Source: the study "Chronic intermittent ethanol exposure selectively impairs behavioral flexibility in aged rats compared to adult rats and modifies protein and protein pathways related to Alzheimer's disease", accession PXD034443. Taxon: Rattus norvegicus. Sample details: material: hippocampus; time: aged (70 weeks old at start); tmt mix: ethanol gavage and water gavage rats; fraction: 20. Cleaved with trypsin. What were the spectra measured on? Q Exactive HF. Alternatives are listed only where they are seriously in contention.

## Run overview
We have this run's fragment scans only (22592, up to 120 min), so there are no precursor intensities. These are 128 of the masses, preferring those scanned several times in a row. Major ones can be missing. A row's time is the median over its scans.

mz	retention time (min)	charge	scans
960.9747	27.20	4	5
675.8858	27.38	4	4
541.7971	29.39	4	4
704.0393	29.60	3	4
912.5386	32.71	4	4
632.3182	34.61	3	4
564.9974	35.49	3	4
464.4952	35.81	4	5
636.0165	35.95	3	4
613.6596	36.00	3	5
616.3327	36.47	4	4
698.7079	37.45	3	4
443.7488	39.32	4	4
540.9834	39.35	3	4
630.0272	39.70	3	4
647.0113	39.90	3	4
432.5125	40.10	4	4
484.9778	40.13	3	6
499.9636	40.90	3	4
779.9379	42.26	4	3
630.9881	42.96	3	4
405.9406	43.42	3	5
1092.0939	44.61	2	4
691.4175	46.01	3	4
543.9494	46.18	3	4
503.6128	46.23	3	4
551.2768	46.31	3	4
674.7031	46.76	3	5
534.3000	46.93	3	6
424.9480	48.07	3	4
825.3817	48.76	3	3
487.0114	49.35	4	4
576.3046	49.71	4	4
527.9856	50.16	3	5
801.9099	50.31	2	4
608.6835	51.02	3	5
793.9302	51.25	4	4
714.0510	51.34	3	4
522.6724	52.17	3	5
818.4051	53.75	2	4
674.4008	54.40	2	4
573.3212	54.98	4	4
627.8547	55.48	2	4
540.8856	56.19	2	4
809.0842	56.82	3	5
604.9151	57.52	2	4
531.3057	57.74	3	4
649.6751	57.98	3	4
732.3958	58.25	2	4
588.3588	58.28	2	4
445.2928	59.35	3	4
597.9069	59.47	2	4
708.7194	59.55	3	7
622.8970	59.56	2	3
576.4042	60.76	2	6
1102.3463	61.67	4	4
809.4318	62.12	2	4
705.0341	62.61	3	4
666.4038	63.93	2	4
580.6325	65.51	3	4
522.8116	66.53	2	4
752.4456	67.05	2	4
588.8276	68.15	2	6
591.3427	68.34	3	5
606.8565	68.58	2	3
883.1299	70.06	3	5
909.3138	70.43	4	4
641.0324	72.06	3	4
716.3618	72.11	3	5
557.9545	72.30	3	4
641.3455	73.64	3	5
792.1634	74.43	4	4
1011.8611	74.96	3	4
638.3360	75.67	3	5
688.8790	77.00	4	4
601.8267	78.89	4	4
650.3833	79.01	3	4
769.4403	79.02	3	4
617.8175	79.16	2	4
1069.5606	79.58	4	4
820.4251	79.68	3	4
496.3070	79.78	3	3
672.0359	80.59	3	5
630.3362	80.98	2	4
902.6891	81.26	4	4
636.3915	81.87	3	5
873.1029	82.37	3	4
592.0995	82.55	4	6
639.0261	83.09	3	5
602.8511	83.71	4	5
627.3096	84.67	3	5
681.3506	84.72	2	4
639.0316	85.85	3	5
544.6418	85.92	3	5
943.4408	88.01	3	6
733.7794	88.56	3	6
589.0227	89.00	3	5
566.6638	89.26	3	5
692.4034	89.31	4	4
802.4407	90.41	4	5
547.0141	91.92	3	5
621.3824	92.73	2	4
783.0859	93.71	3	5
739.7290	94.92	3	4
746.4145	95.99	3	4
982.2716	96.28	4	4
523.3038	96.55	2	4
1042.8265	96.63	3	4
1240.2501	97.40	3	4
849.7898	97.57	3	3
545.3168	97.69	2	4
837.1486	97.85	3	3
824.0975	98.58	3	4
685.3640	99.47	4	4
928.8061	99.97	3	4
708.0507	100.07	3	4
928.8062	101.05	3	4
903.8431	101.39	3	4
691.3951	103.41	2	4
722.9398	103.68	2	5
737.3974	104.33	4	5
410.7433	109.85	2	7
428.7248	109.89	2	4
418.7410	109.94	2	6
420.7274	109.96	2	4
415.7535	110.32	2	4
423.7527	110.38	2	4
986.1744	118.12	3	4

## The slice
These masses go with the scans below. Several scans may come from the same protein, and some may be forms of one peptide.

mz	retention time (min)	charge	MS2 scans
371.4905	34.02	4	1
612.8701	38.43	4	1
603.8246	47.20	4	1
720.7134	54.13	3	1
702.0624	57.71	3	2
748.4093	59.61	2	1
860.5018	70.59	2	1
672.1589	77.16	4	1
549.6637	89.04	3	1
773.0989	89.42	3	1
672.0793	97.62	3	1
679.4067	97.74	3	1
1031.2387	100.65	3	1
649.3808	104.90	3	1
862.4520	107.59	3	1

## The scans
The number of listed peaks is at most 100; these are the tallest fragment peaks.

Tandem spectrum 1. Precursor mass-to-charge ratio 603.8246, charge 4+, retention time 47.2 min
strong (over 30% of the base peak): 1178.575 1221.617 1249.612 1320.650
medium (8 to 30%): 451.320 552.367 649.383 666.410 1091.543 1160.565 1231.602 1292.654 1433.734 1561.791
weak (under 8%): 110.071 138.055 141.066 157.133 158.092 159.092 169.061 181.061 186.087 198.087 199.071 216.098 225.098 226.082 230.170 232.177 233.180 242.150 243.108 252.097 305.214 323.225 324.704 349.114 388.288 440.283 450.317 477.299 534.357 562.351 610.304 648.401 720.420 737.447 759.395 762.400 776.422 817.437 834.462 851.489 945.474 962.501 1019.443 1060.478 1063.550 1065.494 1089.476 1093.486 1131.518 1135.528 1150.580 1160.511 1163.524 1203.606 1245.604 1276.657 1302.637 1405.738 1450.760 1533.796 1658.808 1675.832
Peptide call: [TMTpro]-GREEWESAALQNANTK[TMTpro] - high
Marked peaks:
m/z 158.09: internal NA-CO
m/z 159.09: W immonium
m/z 186.09: internal NA
m/z 198.09: internal NT-H2O
m/z 216.10: internal NT
m/z 242.15: internal LQ
m/z 243.11: internal QN
m/z 305.21: tag ion
m/z 324.70: y3-H2O++
m/z 451.32: y1
m/z 534.36: y2-H2O
m/z 552.37: y2
m/z 648.40: y3-H2O
m/z 649.38: y3-NH3
m/z 666.41: y3
m/z 720.42: y4-NH3
m/z 737.45: y4
m/z 759.40: b4-NH3
m/z 776.42: b4
m/z 834.46: y5-NH3
m/z 851.49: y5
m/z 945.47: b5-NH3
m/z 962.50: b5
m/z 1063.55: a6
m/z 1091.54: b6
m/z 1150.58: a7
m/z 1160.57: b7-H2O
m/z 1178.58: b7
m/z 1221.62: a8
m/z 1231.60: b8-H2O
m/z 1249.61: b8
m/z 1292.65: a9
m/z 1302.64: b9-H2O
m/z 1320.65: b9
m/z 1405.74: a10
m/z 1433.73: b10
m/z 1533.80: a11
m/z 1561.79: b11
m/z 1658.81: b12-NH3
m/z 1675.83: b12

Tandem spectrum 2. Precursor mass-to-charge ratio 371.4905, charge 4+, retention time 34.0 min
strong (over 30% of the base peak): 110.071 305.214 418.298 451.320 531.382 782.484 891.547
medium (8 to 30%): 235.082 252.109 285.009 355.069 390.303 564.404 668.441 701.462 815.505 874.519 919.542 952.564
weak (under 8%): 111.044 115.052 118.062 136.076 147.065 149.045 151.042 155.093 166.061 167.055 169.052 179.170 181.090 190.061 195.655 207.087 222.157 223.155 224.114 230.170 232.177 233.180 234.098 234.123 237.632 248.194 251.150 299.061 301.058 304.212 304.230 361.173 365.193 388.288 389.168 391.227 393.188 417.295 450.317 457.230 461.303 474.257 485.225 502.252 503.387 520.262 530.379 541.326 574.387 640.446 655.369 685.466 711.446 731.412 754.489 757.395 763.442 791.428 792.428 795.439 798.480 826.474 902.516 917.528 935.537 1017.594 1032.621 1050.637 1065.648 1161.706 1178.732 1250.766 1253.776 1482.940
Peptide call: [TMTpro]-LLHNHLK[TMTpro] - high
Marked peaks:
m/z 110.07: H immonium
m/z 223.16: internal LH-CO
m/z 224.11: internal HN-CO
m/z 251.15: internal LH
m/z 252.11: internal HN
m/z 305.21: tag ion
m/z 365.19: internal LHN
m/z 389.17: internal HNH
m/z 390.30: a1
m/z 418.30: b1
m/z 451.32: y1
m/z 502.25: internal LHNH
m/z 503.39: a2
m/z 531.38: b2
m/z 564.40: y2
m/z 640.45: a3
m/z 668.44: b3
m/z 701.46: y3
m/z 754.49: a4
m/z 782.48: b4
m/z 798.48: y4-NH3
m/z 815.51: y4
m/z 891.55: a5
m/z 902.52: b5-NH3
m/z 919.54: b5
m/z 935.54: y5-NH3
m/z 952.56: y5
m/z 1032.62: b6
m/z 1065.65: y6
m/z 1482.94: parent

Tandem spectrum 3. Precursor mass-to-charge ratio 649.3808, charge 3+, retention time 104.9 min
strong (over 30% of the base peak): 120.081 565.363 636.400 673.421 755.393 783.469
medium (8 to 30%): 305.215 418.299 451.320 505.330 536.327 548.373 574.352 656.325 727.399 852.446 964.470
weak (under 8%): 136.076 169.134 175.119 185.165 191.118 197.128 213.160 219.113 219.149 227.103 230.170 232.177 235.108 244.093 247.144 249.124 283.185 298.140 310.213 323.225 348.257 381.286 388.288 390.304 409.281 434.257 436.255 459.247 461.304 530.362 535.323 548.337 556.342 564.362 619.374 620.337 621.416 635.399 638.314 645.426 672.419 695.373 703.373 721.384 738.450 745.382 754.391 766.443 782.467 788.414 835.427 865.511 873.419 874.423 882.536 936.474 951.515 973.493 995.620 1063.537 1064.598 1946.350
Peptide call: [TMTpro]-LSC[Trioxidation]VPVLVFANK[TMTpro] - fairly high
Marked peaks:
m/z 120.08: F immonium
m/z 169.13: internal VP-CO
m/z 185.17: internal VL-CO
m/z 191.12: internal FA-CO
m/z 197.13: internal VP
m/z 213.16: internal VL
m/z 219.11: internal FA
m/z 219.15: internal VF-CO
m/z 247.14: internal VF
m/z 283.19: y2++
m/z 305.22: tag ion
m/z 310.21: internal PVL
m/z 390.30: a1
m/z 409.28: internal VPVL
m/z 418.30: b1
m/z 451.32: y1
m/z 505.33: b2
m/z 548.34: y2-NH3
m/z 565.36: y2
m/z 619.37: y3-NH3
m/z 636.40: y3
m/z 638.31: b3-H2O
m/z 656.33: b3
m/z 727.40: a4
m/z 755.39: b4
m/z 766.44: y4-NH3
m/z 783.47: y4
m/z 852.45: b5
m/z 865.51: y5-NH3
m/z 882.54: y5
m/z 951.52: b6
m/z 995.62: y6
m/z 1064.60: b7

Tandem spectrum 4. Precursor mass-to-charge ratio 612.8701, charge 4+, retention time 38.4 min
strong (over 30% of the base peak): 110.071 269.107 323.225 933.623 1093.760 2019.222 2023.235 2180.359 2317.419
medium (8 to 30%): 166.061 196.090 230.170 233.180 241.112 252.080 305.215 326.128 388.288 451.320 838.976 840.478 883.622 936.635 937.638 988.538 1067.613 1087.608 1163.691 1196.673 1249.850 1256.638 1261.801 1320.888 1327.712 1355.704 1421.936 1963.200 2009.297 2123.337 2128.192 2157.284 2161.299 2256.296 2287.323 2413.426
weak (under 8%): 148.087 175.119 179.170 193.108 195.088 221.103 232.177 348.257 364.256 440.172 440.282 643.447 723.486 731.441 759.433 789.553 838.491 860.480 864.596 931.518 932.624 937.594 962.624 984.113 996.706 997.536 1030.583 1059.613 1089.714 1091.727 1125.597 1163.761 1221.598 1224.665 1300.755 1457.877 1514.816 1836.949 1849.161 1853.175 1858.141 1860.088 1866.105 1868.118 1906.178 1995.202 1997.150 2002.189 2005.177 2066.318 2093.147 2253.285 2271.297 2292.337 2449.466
Peptide call: [TMTpro]-MHGGGPSVTAGVPLK[TMTpro]K[TMTpro] - high
Marked peaks:
m/z 110.07: H immonium
m/z 305.22: tag ion
m/z 451.32: y1
m/z 643.45: internal PLK[TMTpro]
m/z 883.62: y2
m/z 996.71: y3
m/z 1093.76: y4
m/z 1249.85: y6
m/z 1256.64: b11
m/z 1320.89: y7
m/z 1327.71: a12
m/z 1355.70: b12
m/z 1421.94: y8
m/z 1858.14: y14-H2O
m/z 1995.20: y15-H2O

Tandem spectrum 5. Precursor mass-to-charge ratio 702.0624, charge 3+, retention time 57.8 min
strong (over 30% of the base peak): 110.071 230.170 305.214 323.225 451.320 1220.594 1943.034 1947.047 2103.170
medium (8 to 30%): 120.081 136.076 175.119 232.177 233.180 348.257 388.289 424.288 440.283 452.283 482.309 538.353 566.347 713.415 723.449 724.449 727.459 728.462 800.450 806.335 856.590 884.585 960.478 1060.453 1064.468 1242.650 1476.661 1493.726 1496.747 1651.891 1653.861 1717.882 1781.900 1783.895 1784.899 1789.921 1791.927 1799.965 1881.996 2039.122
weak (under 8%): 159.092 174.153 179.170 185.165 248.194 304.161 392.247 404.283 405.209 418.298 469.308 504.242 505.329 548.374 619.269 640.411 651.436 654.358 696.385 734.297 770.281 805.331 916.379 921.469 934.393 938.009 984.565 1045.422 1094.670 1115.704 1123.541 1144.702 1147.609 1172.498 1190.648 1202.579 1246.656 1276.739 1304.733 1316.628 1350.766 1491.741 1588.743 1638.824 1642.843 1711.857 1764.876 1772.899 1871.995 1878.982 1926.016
Peptide call: [TMTpro]-FK[TMTpro]PYC[Carbamidomethyl]SFDK[TMTpro] - high
Marked peaks:
m/z 120.08: F immonium
m/z 136.08: Y immonium
m/z 305.21: tag ion
m/z 424.29: a1
m/z 451.32: y1
m/z 452.28: b1
m/z 566.35: y2
m/z 696.39: b6++
m/z 713.42: y3
m/z 770.28: internal PYC[Carbamidomethyl]SFD
m/z 800.45: y4
m/z 856.59: a2
m/z 884.59: b2
m/z 960.48: y5
m/z 1123.54: y6
m/z 1144.70: b4
m/z 1202.58: y7-H2O
m/z 1220.59: y7
m/z 1276.74: a5
m/z 1304.73: b5
m/z 1653.86: b8

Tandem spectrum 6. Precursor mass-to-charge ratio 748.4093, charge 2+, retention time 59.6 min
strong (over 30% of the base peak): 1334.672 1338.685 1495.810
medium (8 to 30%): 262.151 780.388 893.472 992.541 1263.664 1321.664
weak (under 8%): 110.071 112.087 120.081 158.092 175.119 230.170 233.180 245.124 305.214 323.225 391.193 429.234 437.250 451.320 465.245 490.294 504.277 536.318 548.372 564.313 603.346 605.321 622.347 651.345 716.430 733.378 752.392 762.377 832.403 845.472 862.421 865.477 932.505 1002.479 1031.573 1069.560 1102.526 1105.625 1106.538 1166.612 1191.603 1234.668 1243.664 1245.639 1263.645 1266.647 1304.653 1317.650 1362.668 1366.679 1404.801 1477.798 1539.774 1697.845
Peptide call: [TMTpro]-C[Carbamidomethyl]VSELVIESR - high
Marked peaks:
m/z 112.09: R-NH3 immonium
m/z 158.09: y1-NH3
m/z 175.12: y1
m/z 245.12: y2-NH3
m/z 262.15: y2
m/z 305.21: tag ion
m/z 391.19: y3
m/z 429.23: internal VSEL
m/z 437.25: a1
m/z 465.25: b1
m/z 504.28: y4
m/z 536.32: a2
m/z 564.31: b2
m/z 603.35: y5
m/z 651.35: b3
m/z 716.43: y6
m/z 752.39: a4
m/z 762.38: b4-H2O
m/z 780.39: b4
m/z 845.47: y7
m/z 865.48: a5
m/z 893.47: b5
m/z 932.51: y8
m/z 992.54: b6
m/z 1031.57: y9
m/z 1105.63: b7
m/z 1234.67: b8
m/z 1495.81: parent

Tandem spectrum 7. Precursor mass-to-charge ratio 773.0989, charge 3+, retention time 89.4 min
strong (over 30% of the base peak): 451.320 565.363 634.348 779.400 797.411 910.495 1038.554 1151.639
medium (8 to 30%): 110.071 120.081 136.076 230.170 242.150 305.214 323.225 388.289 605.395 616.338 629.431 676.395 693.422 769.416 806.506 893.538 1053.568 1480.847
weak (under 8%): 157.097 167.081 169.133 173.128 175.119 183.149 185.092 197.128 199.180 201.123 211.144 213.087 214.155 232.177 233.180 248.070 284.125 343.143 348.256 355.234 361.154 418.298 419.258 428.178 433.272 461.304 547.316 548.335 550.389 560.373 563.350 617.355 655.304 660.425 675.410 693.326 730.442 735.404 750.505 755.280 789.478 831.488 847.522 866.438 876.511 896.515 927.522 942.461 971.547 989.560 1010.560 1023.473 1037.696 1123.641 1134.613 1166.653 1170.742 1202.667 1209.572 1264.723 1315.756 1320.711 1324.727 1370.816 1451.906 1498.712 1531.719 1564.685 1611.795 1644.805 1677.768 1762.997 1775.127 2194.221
Peptide call: [TMTpro]-NQSYLQLLC[Carbamidomethyl]SLQNK[TMTpro] - high
Marked peaks:
m/z 136.08: Y immonium
m/z 173.13: internal SL-CO
m/z 201.12: internal SL
m/z 214.16: internal LQ-CO
m/z 242.15: internal LQ
m/z 248.07: internal C[Carbamidomethyl]S
m/z 305.21: tag ion
m/z 343.14: internal LC[Carbamidomethyl]S-H2O
m/z 355.23: internal LQL
m/z 361.15: internal LC[Carbamidomethyl]S
m/z 419.26: b1
m/z 451.32: y1
m/z 547.32: b2
m/z 548.34: y2-NH3
m/z 565.36: y2
m/z 616.34: b3-H2O
m/z 634.35: b3
m/z 675.41: y3-H2O
m/z 676.40: y3-NH3
m/z 693.42: y3
m/z 769.42: a4
m/z 779.40: b4-H2O
m/z 789.48: y4-NH3
m/z 797.41: b4
m/z 806.51: y4
m/z 876.51: y5-NH3
m/z 893.54: y5
m/z 910.50: b5
m/z 1010.56: a6
m/z 1038.55: b6
m/z 1053.57: y6
m/z 1123.64: a7
m/z 1134.61: b7-NH3
m/z 1151.64: b7
m/z 1166.65: y7
m/z 1264.72: b8

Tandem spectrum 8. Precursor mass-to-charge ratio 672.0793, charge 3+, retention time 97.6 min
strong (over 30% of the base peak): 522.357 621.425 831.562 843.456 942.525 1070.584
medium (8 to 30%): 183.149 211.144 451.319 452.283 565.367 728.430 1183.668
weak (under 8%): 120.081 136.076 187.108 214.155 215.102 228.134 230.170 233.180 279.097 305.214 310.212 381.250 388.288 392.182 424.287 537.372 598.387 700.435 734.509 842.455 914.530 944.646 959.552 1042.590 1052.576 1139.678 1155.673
Peptide call: [TMTpro]-FLYDVQLPIVAK[TMTpro] - high
Marked peaks:
m/z 120.08: F immonium
m/z 136.08: Y immonium
m/z 183.15: internal LP-CO
m/z 187.11: internal DV-CO
m/z 211.14: internal LP
m/z 215.10: internal DV
m/z 228.13: internal VQ
m/z 279.10: internal YD
m/z 305.21: tag ion
m/z 310.21: internal PIV
m/z 381.25: internal PIVA
m/z 392.18: internal LYD
m/z 424.29: a1
m/z 451.32: y1
m/z 452.28: b1
m/z 522.36: y2
m/z 537.37: a2
m/z 565.37: b2
m/z 621.43: y3
m/z 700.44: a3
m/z 728.43: b3
m/z 734.51: y4
m/z 831.56: y5
m/z 843.46: b4
m/z 914.53: a5
m/z 942.53: b5
m/z 944.65: y6
m/z 1042.59: a6
m/z 1052.58: b6-H2O
m/z 1070.58: b6
m/z 1155.67: a7
m/z 1183.67: b7

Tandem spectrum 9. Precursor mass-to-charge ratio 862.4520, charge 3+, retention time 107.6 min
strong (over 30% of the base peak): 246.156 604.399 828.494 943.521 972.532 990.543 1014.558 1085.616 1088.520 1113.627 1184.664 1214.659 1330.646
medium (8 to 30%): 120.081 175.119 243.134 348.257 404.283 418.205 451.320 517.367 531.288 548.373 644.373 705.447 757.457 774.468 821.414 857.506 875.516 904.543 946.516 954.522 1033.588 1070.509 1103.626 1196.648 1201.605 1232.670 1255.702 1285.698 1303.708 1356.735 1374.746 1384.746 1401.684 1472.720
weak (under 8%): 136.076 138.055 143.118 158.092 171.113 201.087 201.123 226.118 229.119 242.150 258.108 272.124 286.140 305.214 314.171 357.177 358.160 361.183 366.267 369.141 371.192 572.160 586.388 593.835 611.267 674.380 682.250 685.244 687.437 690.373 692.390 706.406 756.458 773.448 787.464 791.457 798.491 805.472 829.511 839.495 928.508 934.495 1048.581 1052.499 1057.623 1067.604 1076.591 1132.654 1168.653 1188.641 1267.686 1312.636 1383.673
Peptide call: [TMTpro]-VLSTS[Phospho]TDLEAAVADALLLGDAR - fairly high
Marked peaks:
m/z 143.12: internal AV-CO
m/z 158.09: y1-NH3
m/z 171.11: internal AV
m/z 175.12: y1
m/z 201.09: internal EA
m/z 201.12: internal LS
m/z 229.12: internal DL
m/z 242.15: internal AAV
m/z 243.13: internal LE
m/z 246.16: y2
m/z 258.11: internal ADA
m/z 272.12: internal EAA
m/z 286.14: internal VAD
m/z 305.21: tag ion
m/z 314.17: internal LEA
m/z 357.18: internal AVAD
m/z 358.16: internal DLE
m/z 361.18: y3
m/z 371.19: internal EAAV
m/z 404.28: b1
m/z 418.21: y4
m/z 517.37: b2
m/z 531.29: y5
m/z 586.39: b3-H2O
m/z 604.40: b3
m/z 644.37: y6
m/z 687.44: b4-H2O
m/z 705.45: b4
m/z 757.46: y7
m/z 774.47: b5-H3PO4
m/z 828.49: y8
m/z 875.52: b6-H3PO4
m/z 943.52: y9
m/z 990.54: b7-H3PO4
m/z 1014.56: y10
m/z 1070.51: b7-H2O
m/z 1088.52: b7
m/z 1103.63: b8-H3PO4
m/z 1113.63: y11
m/z 1184.66: y12
m/z 1201.61: b8
m/z 1232.67: b9-H3PO4
m/z 1255.70: y13
m/z 1303.71: b10-H3PO4
m/z 1312.64: b9-H2O
m/z 1330.65: b9
m/z 1374.75: b11-H3PO4
m/z 1383.67: b10-H2O
m/z 1384.75: y14
m/z 1401.68: b10
m/z 1472.72: b11

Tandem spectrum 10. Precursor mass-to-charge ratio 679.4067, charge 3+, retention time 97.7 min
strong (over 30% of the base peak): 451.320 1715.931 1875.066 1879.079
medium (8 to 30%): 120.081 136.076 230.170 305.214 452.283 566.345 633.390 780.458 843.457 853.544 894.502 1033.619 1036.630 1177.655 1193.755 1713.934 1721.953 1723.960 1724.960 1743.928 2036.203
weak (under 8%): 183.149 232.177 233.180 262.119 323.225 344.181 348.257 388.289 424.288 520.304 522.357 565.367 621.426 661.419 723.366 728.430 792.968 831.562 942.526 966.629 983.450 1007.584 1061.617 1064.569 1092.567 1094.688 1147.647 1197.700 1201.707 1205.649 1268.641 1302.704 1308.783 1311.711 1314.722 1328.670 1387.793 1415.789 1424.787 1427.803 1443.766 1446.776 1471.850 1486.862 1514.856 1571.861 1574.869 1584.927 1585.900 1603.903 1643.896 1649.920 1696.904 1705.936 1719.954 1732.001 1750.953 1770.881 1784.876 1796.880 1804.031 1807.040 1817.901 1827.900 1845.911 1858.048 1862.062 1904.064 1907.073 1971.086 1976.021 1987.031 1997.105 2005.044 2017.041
Peptide call: unidentified

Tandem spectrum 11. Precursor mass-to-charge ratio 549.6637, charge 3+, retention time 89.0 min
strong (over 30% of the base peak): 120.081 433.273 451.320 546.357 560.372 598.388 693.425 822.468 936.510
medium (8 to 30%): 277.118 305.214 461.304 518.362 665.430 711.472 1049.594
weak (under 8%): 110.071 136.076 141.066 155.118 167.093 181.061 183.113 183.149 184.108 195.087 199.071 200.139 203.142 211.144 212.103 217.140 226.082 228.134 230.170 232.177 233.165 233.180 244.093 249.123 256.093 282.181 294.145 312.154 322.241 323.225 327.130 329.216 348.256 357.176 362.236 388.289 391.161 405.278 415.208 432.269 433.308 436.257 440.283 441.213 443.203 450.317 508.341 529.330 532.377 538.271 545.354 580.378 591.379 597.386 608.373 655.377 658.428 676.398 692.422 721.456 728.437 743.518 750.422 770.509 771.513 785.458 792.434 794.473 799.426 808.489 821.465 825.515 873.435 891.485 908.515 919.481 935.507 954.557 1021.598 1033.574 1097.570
Peptide call: [TMTpro]-QLFENLFK[TMTpro] - high
Marked peaks:
m/z 120.08: F immonium
m/z 200.14: internal NL-CO
m/z 226.08: internal EN-H2O
m/z 228.13: internal NL
m/z 244.09: internal EN
m/z 249.12: internal FE-CO
m/z 277.12: internal FE
m/z 305.21: tag ion
m/z 357.18: internal ENL
m/z 391.16: internal FEN
m/z 405.28: a1
m/z 433.27: b1
m/z 433.31: y1-H2O
m/z 451.32: y1
m/z 518.36: a2
m/z 529.33: b2-NH3
m/z 546.36: b2
m/z 580.38: y2-H2O
m/z 598.39: y2
m/z 665.43: a3
m/z 676.40: b3-NH3
m/z 693.43: b3
m/z 711.47: y3
m/z 794.47: a4
m/z 808.49: y4-NH3
m/z 822.47: b4
m/z 825.52: y4
m/z 908.52: a5
m/z 919.48: b5-NH3
m/z 936.51: b5
m/z 954.56: y5
m/z 1021.60: a6
m/z 1049.59: b6

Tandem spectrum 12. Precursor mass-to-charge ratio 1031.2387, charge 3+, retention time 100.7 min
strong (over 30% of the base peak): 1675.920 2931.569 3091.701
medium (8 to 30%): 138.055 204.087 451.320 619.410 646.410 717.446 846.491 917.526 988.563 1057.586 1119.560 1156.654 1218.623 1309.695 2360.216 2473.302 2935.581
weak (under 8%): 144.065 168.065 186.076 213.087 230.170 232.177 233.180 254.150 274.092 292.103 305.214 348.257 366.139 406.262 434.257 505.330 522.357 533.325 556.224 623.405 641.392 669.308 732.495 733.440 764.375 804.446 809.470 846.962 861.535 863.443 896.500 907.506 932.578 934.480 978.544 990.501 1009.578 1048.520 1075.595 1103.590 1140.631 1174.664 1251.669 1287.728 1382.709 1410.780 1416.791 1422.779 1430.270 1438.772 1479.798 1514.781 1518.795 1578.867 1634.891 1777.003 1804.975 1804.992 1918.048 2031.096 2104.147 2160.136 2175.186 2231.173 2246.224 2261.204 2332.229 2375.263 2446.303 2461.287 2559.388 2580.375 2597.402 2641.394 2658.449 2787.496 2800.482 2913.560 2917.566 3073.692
Peptide call: [TMTpro]-EVLAEAASVLEPVGLPEEAELPAK[TMTpro] with a sodium ion in place of a proton (+21.982 Da); the site is not settled - fairly high
Marked peaks:
m/z 254.15: internal PVG
m/z 305.21: tag ion
m/z 406.26: a1
m/z 434.26: b1
m/z 451.32: y1
m/z 505.33: a2
m/z 522.36: y2
m/z 533.33: b2
m/z 619.41: y3
m/z 646.41: b3
m/z 717.45: b4
m/z 732.50: y4
m/z 846.49: b5
m/z 861.54: y5
m/z 917.53: b6
m/z 932.58: y6
m/z 988.56: b7
m/z 1057.59: b8-H2O
m/z 1075.60: b8
m/z 1156.65: b9-H2O
m/z 1174.66: b9
m/z 1309.70: y9
m/z 1416.79: b11
m/z 1422.78: y10
m/z 1479.80: y11
m/z 1578.87: y12
m/z 1675.92: y13
m/z 1804.98: y14
m/z 1918.05: y15
m/z 2031.10: b17
m/z 2104.15: y17
m/z 2160.14: b18
m/z 2175.19: y18
m/z 2231.17: b19
m/z 2246.22: y19
m/z 2332.23: a20
m/z 2360.22: b20
m/z 2375.26: y20
m/z 2446.30: y21
m/z 2473.30: b21
m/z 2559.39: y22
m/z 2641.39: b23
m/z 2658.45: y23
m/z 3091.70: parent

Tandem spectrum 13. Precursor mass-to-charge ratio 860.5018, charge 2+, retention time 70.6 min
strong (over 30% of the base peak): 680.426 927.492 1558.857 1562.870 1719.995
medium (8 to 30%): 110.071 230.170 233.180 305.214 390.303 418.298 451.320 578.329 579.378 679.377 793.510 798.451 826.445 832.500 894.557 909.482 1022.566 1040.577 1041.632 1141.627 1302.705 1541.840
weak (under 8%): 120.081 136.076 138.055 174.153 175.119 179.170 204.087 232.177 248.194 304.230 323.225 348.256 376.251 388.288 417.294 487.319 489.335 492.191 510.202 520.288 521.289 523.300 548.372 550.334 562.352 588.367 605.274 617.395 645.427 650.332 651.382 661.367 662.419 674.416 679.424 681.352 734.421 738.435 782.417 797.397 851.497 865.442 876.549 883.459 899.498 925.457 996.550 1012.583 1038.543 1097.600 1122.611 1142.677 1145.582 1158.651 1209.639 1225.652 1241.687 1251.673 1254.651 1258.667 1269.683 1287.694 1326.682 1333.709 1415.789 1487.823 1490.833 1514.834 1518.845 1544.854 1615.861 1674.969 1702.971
Peptide call: [TMTpro]-LC[Carbamidomethyl]TFTITQK[TMTpro] - high
Marked peaks:
m/z 120.08: F immonium
m/z 305.21: tag ion
m/z 390.30: a1
m/z 418.30: b1
m/z 451.32: y1
m/z 510.20: internal C[Carbamidomethyl]TFT
m/z 550.33: a2
m/z 562.35: y2-NH3
m/z 578.33: b2
m/z 579.38: y2
m/z 651.38: a3
m/z 661.37: b3-H2O
m/z 662.42: y3-H2O
m/z 679.38: b3
m/z 680.43: y3
m/z 793.51: y4
m/z 798.45: a4
m/z 826.45: b4
m/z 851.50: parent-H2O++
m/z 876.55: y5-H2O
m/z 894.56: y5
m/z 899.50: a5
m/z 909.48: b5-H2O
m/z 927.49: b5
m/z 1012.58: a6
m/z 1022.57: b6-H2O
m/z 1040.58: b6
m/z 1041.63: y6
m/z 1141.63: b7
m/z 1142.68: y7
m/z 1241.69: a8
m/z 1251.67: b8-H2O
m/z 1269.68: b8
m/z 1302.71: y8
m/z 1720.00: parent

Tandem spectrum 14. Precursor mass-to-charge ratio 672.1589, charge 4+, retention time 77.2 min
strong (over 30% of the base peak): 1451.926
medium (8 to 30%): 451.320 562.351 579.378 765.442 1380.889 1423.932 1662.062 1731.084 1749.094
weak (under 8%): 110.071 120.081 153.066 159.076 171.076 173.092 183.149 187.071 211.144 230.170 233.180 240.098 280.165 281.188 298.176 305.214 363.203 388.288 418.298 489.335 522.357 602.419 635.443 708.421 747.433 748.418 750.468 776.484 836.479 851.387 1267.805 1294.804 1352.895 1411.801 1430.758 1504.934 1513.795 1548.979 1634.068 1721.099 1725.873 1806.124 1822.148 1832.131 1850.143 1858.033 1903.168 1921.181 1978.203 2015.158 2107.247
Peptide call: [TMTpro]-LALSSPR[Dimethyl]PILAPLSTAGEQK[TMTpro] - fairly high
Marked peaks:
m/z 159.08: internal GE-CO
m/z 173.09: internal TA
m/z 183.15: internal PI-CO
m/z 187.07: internal GE
m/z 211.14: internal PI
m/z 280.17: internal PLS-H2O
m/z 298.18: internal PLS
m/z 305.21: tag ion
m/z 418.30: b1
m/z 451.32: y1
m/z 489.34: b2
m/z 562.35: y2-NH3
m/z 579.38: y2
m/z 602.42: b3
m/z 708.42: y3
m/z 747.43: y4-H2O
m/z 748.42: y4-NH3
m/z 765.44: y4
m/z 776.48: b5
m/z 836.48: y5
m/z 1267.81: b9
m/z 1352.90: a10
m/z 1380.89: b10
m/z 1423.93: a11
m/z 1451.93: b11
m/z 1548.98: b12
m/z 1634.07: a13
m/z 1662.06: b13
m/z 1721.10: a14
m/z 1731.08: b14-H2O
m/z 1749.09: b14
m/z 1822.15: a15
m/z 1832.13: b15-H2O
m/z 1850.14: b15
m/z 1903.17: b16-H2O
m/z 1921.18: b16
m/z 1978.20: b17
m/z 2107.25: b18

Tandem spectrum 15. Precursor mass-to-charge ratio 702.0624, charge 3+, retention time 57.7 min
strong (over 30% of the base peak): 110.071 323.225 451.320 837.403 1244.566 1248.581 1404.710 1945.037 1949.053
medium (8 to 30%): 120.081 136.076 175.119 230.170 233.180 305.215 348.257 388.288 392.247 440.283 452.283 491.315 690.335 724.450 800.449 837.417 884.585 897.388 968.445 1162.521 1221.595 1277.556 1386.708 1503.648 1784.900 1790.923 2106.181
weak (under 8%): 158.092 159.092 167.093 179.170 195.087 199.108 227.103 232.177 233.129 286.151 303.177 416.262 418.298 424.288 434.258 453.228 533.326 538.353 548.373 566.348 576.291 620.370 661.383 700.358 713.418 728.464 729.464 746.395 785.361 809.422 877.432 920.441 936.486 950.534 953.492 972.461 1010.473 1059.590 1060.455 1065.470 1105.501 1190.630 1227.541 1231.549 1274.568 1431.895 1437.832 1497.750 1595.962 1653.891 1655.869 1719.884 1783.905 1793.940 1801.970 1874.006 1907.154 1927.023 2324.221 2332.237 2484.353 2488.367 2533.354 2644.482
The same precursor as scan 5 and at about the same time. The peaks in common include that scan's b1, b2, y1, y2, y3 and y4.
Peptide call: [TMTpro]-FK[TMTpro]PYC[Carbamidomethyl]SFDK[TMTpro] - fairly high
Marked peaks:
m/z 120.08: F immonium
m/z 136.08: Y immonium
m/z 305.22: tag ion
m/z 424.29: a1
m/z 451.32: y1
m/z 452.28: b1
m/z 566.35: y2
m/z 713.42: y3
m/z 800.45: y4
m/z 884.59: b2

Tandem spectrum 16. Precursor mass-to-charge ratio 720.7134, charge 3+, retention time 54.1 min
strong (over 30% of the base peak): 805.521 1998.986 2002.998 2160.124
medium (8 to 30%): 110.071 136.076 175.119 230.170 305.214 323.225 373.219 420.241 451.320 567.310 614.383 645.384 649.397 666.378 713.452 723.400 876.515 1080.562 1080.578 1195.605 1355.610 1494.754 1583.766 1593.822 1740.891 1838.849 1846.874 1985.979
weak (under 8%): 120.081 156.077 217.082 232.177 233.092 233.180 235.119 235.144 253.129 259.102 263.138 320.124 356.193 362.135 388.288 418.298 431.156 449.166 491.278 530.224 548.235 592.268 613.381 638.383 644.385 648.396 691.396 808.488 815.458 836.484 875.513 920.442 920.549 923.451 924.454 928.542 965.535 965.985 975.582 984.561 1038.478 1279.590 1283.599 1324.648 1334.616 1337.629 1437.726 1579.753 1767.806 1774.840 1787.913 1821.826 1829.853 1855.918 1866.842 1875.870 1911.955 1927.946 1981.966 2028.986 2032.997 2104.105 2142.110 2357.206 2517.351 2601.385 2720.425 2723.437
Peptide call: [TMTpro]-DFVGLEDC[Carbamidomethyl]DK[TMTpro]PTR - high
Marked peaks:
m/z 120.08: F immonium
m/z 175.12: y1
m/z 305.21: tag ion
m/z 356.19: y3-NH3
m/z 373.22: y3
m/z 420.24: b1
m/z 567.31: b2
m/z 638.38: a3
m/z 645.38: internal DK[TMTpro]P
m/z 666.38: b3
m/z 723.40: b4
m/z 805.52: y4
m/z 808.49: a5
m/z 836.48: b5
m/z 920.55: y5
m/z 965.54: b6
m/z 1080.56: b7
m/z 1080.58: y6
m/z 1195.61: y7
m/z 1324.65: y8
m/z 1355.61: b9
m/z 1437.73: y9
m/z 1494.75: y10
m/z 1593.82: y11
m/z 1740.89: y12
m/z 1787.91: b10
m/z 2160.12: parent

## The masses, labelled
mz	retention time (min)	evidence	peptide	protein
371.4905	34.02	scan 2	[TMTpro]-LLHNHLK[TMTpro]	Clasp1
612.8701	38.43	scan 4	[TMTpro]-MHGGGPSVTAGVPLK[TMTpro]K[TMTpro]	Mthfd1l
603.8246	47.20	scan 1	[TMTpro]-GREEWESAALQNANTK[TMTpro]	Ubr4
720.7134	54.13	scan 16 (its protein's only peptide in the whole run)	[TMTpro]-DFVGLEDC[Carbamidomethyl]DK[TMTpro]PTR	Ift140 (rests on one peptide)
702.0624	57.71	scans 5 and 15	[TMTpro]-FK[TMTpro]PYC[Carbamidomethyl]SFDK[TMTpro]	Ubr4
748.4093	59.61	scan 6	[TMTpro]-C[Carbamidomethyl]VSELVIESR	Nup93
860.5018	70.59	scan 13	[TMTpro]-LC[Carbamidomethyl]TFTITQK[TMTpro]	Ubr4
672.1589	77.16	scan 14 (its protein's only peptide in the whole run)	[TMTpro]-LALSSPR[Dimethyl]PILAPLSTAGEQK[TMTpro]	Inpp5j (rests on one peptide)
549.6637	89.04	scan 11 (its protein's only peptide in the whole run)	[TMTpro]-QLFENLFK[TMTpro]	Afg1l (rests on one peptide)
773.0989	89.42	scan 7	[TMTpro]-NQSYLQLLC[Carbamidomethyl]SLQNK[TMTpro]	Zwint
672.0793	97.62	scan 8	[TMTpro]-FLYDVQLPIVAK[TMTpro]	Mthfd1l
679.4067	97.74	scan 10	unlabelled	-
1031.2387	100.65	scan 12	[TMTpro]-EVLAEAASVLEPVGLPEEAELPAK[TMTpro], carrying a sodium ion in place of a proton (+21.982 Da) at an undetermined site	Zwint
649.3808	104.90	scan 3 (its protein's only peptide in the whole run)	[TMTpro]-LSC[Trioxidation]VPVLVFANK[TMTpro]	Arl3 (rests on one peptide)
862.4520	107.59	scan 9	[TMTpro]-VLSTS[Phospho]TDLEAAVADALLLGDAR	Clasp1

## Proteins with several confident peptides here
- Scans 1, 5, 13 and 15: 3 peptides of E3 ubiquitin-protein ligase UBR4 (Ubr4, Q2TL32). These scans cover residues 1662-1670, 4649-4657 and 4911-4926 of its 5194 residues.
- Scans 2 and 9: 2 peptides of Cytoplasmic linker associated protein 1 (Clasp1, F1LNQ9). These scans cover residues 802-823 and 1116-1122 of its 1578 residues.
- Scans 4 and 8: 2 peptides of Monofunctional C1-tetrahydrofolate synthase, mitochondrial (Mthfd1l, B2GUZ3). These scans cover residues 748-763 and 856-867 of its 977 residues.
- Scans 7 and 12: 2 peptides of Outer kinetochore KNL1 complex subunit ZWINT (Zwint, Q8VIL3). These scans cover residues 35-58 and 230-243 of its 266 residues.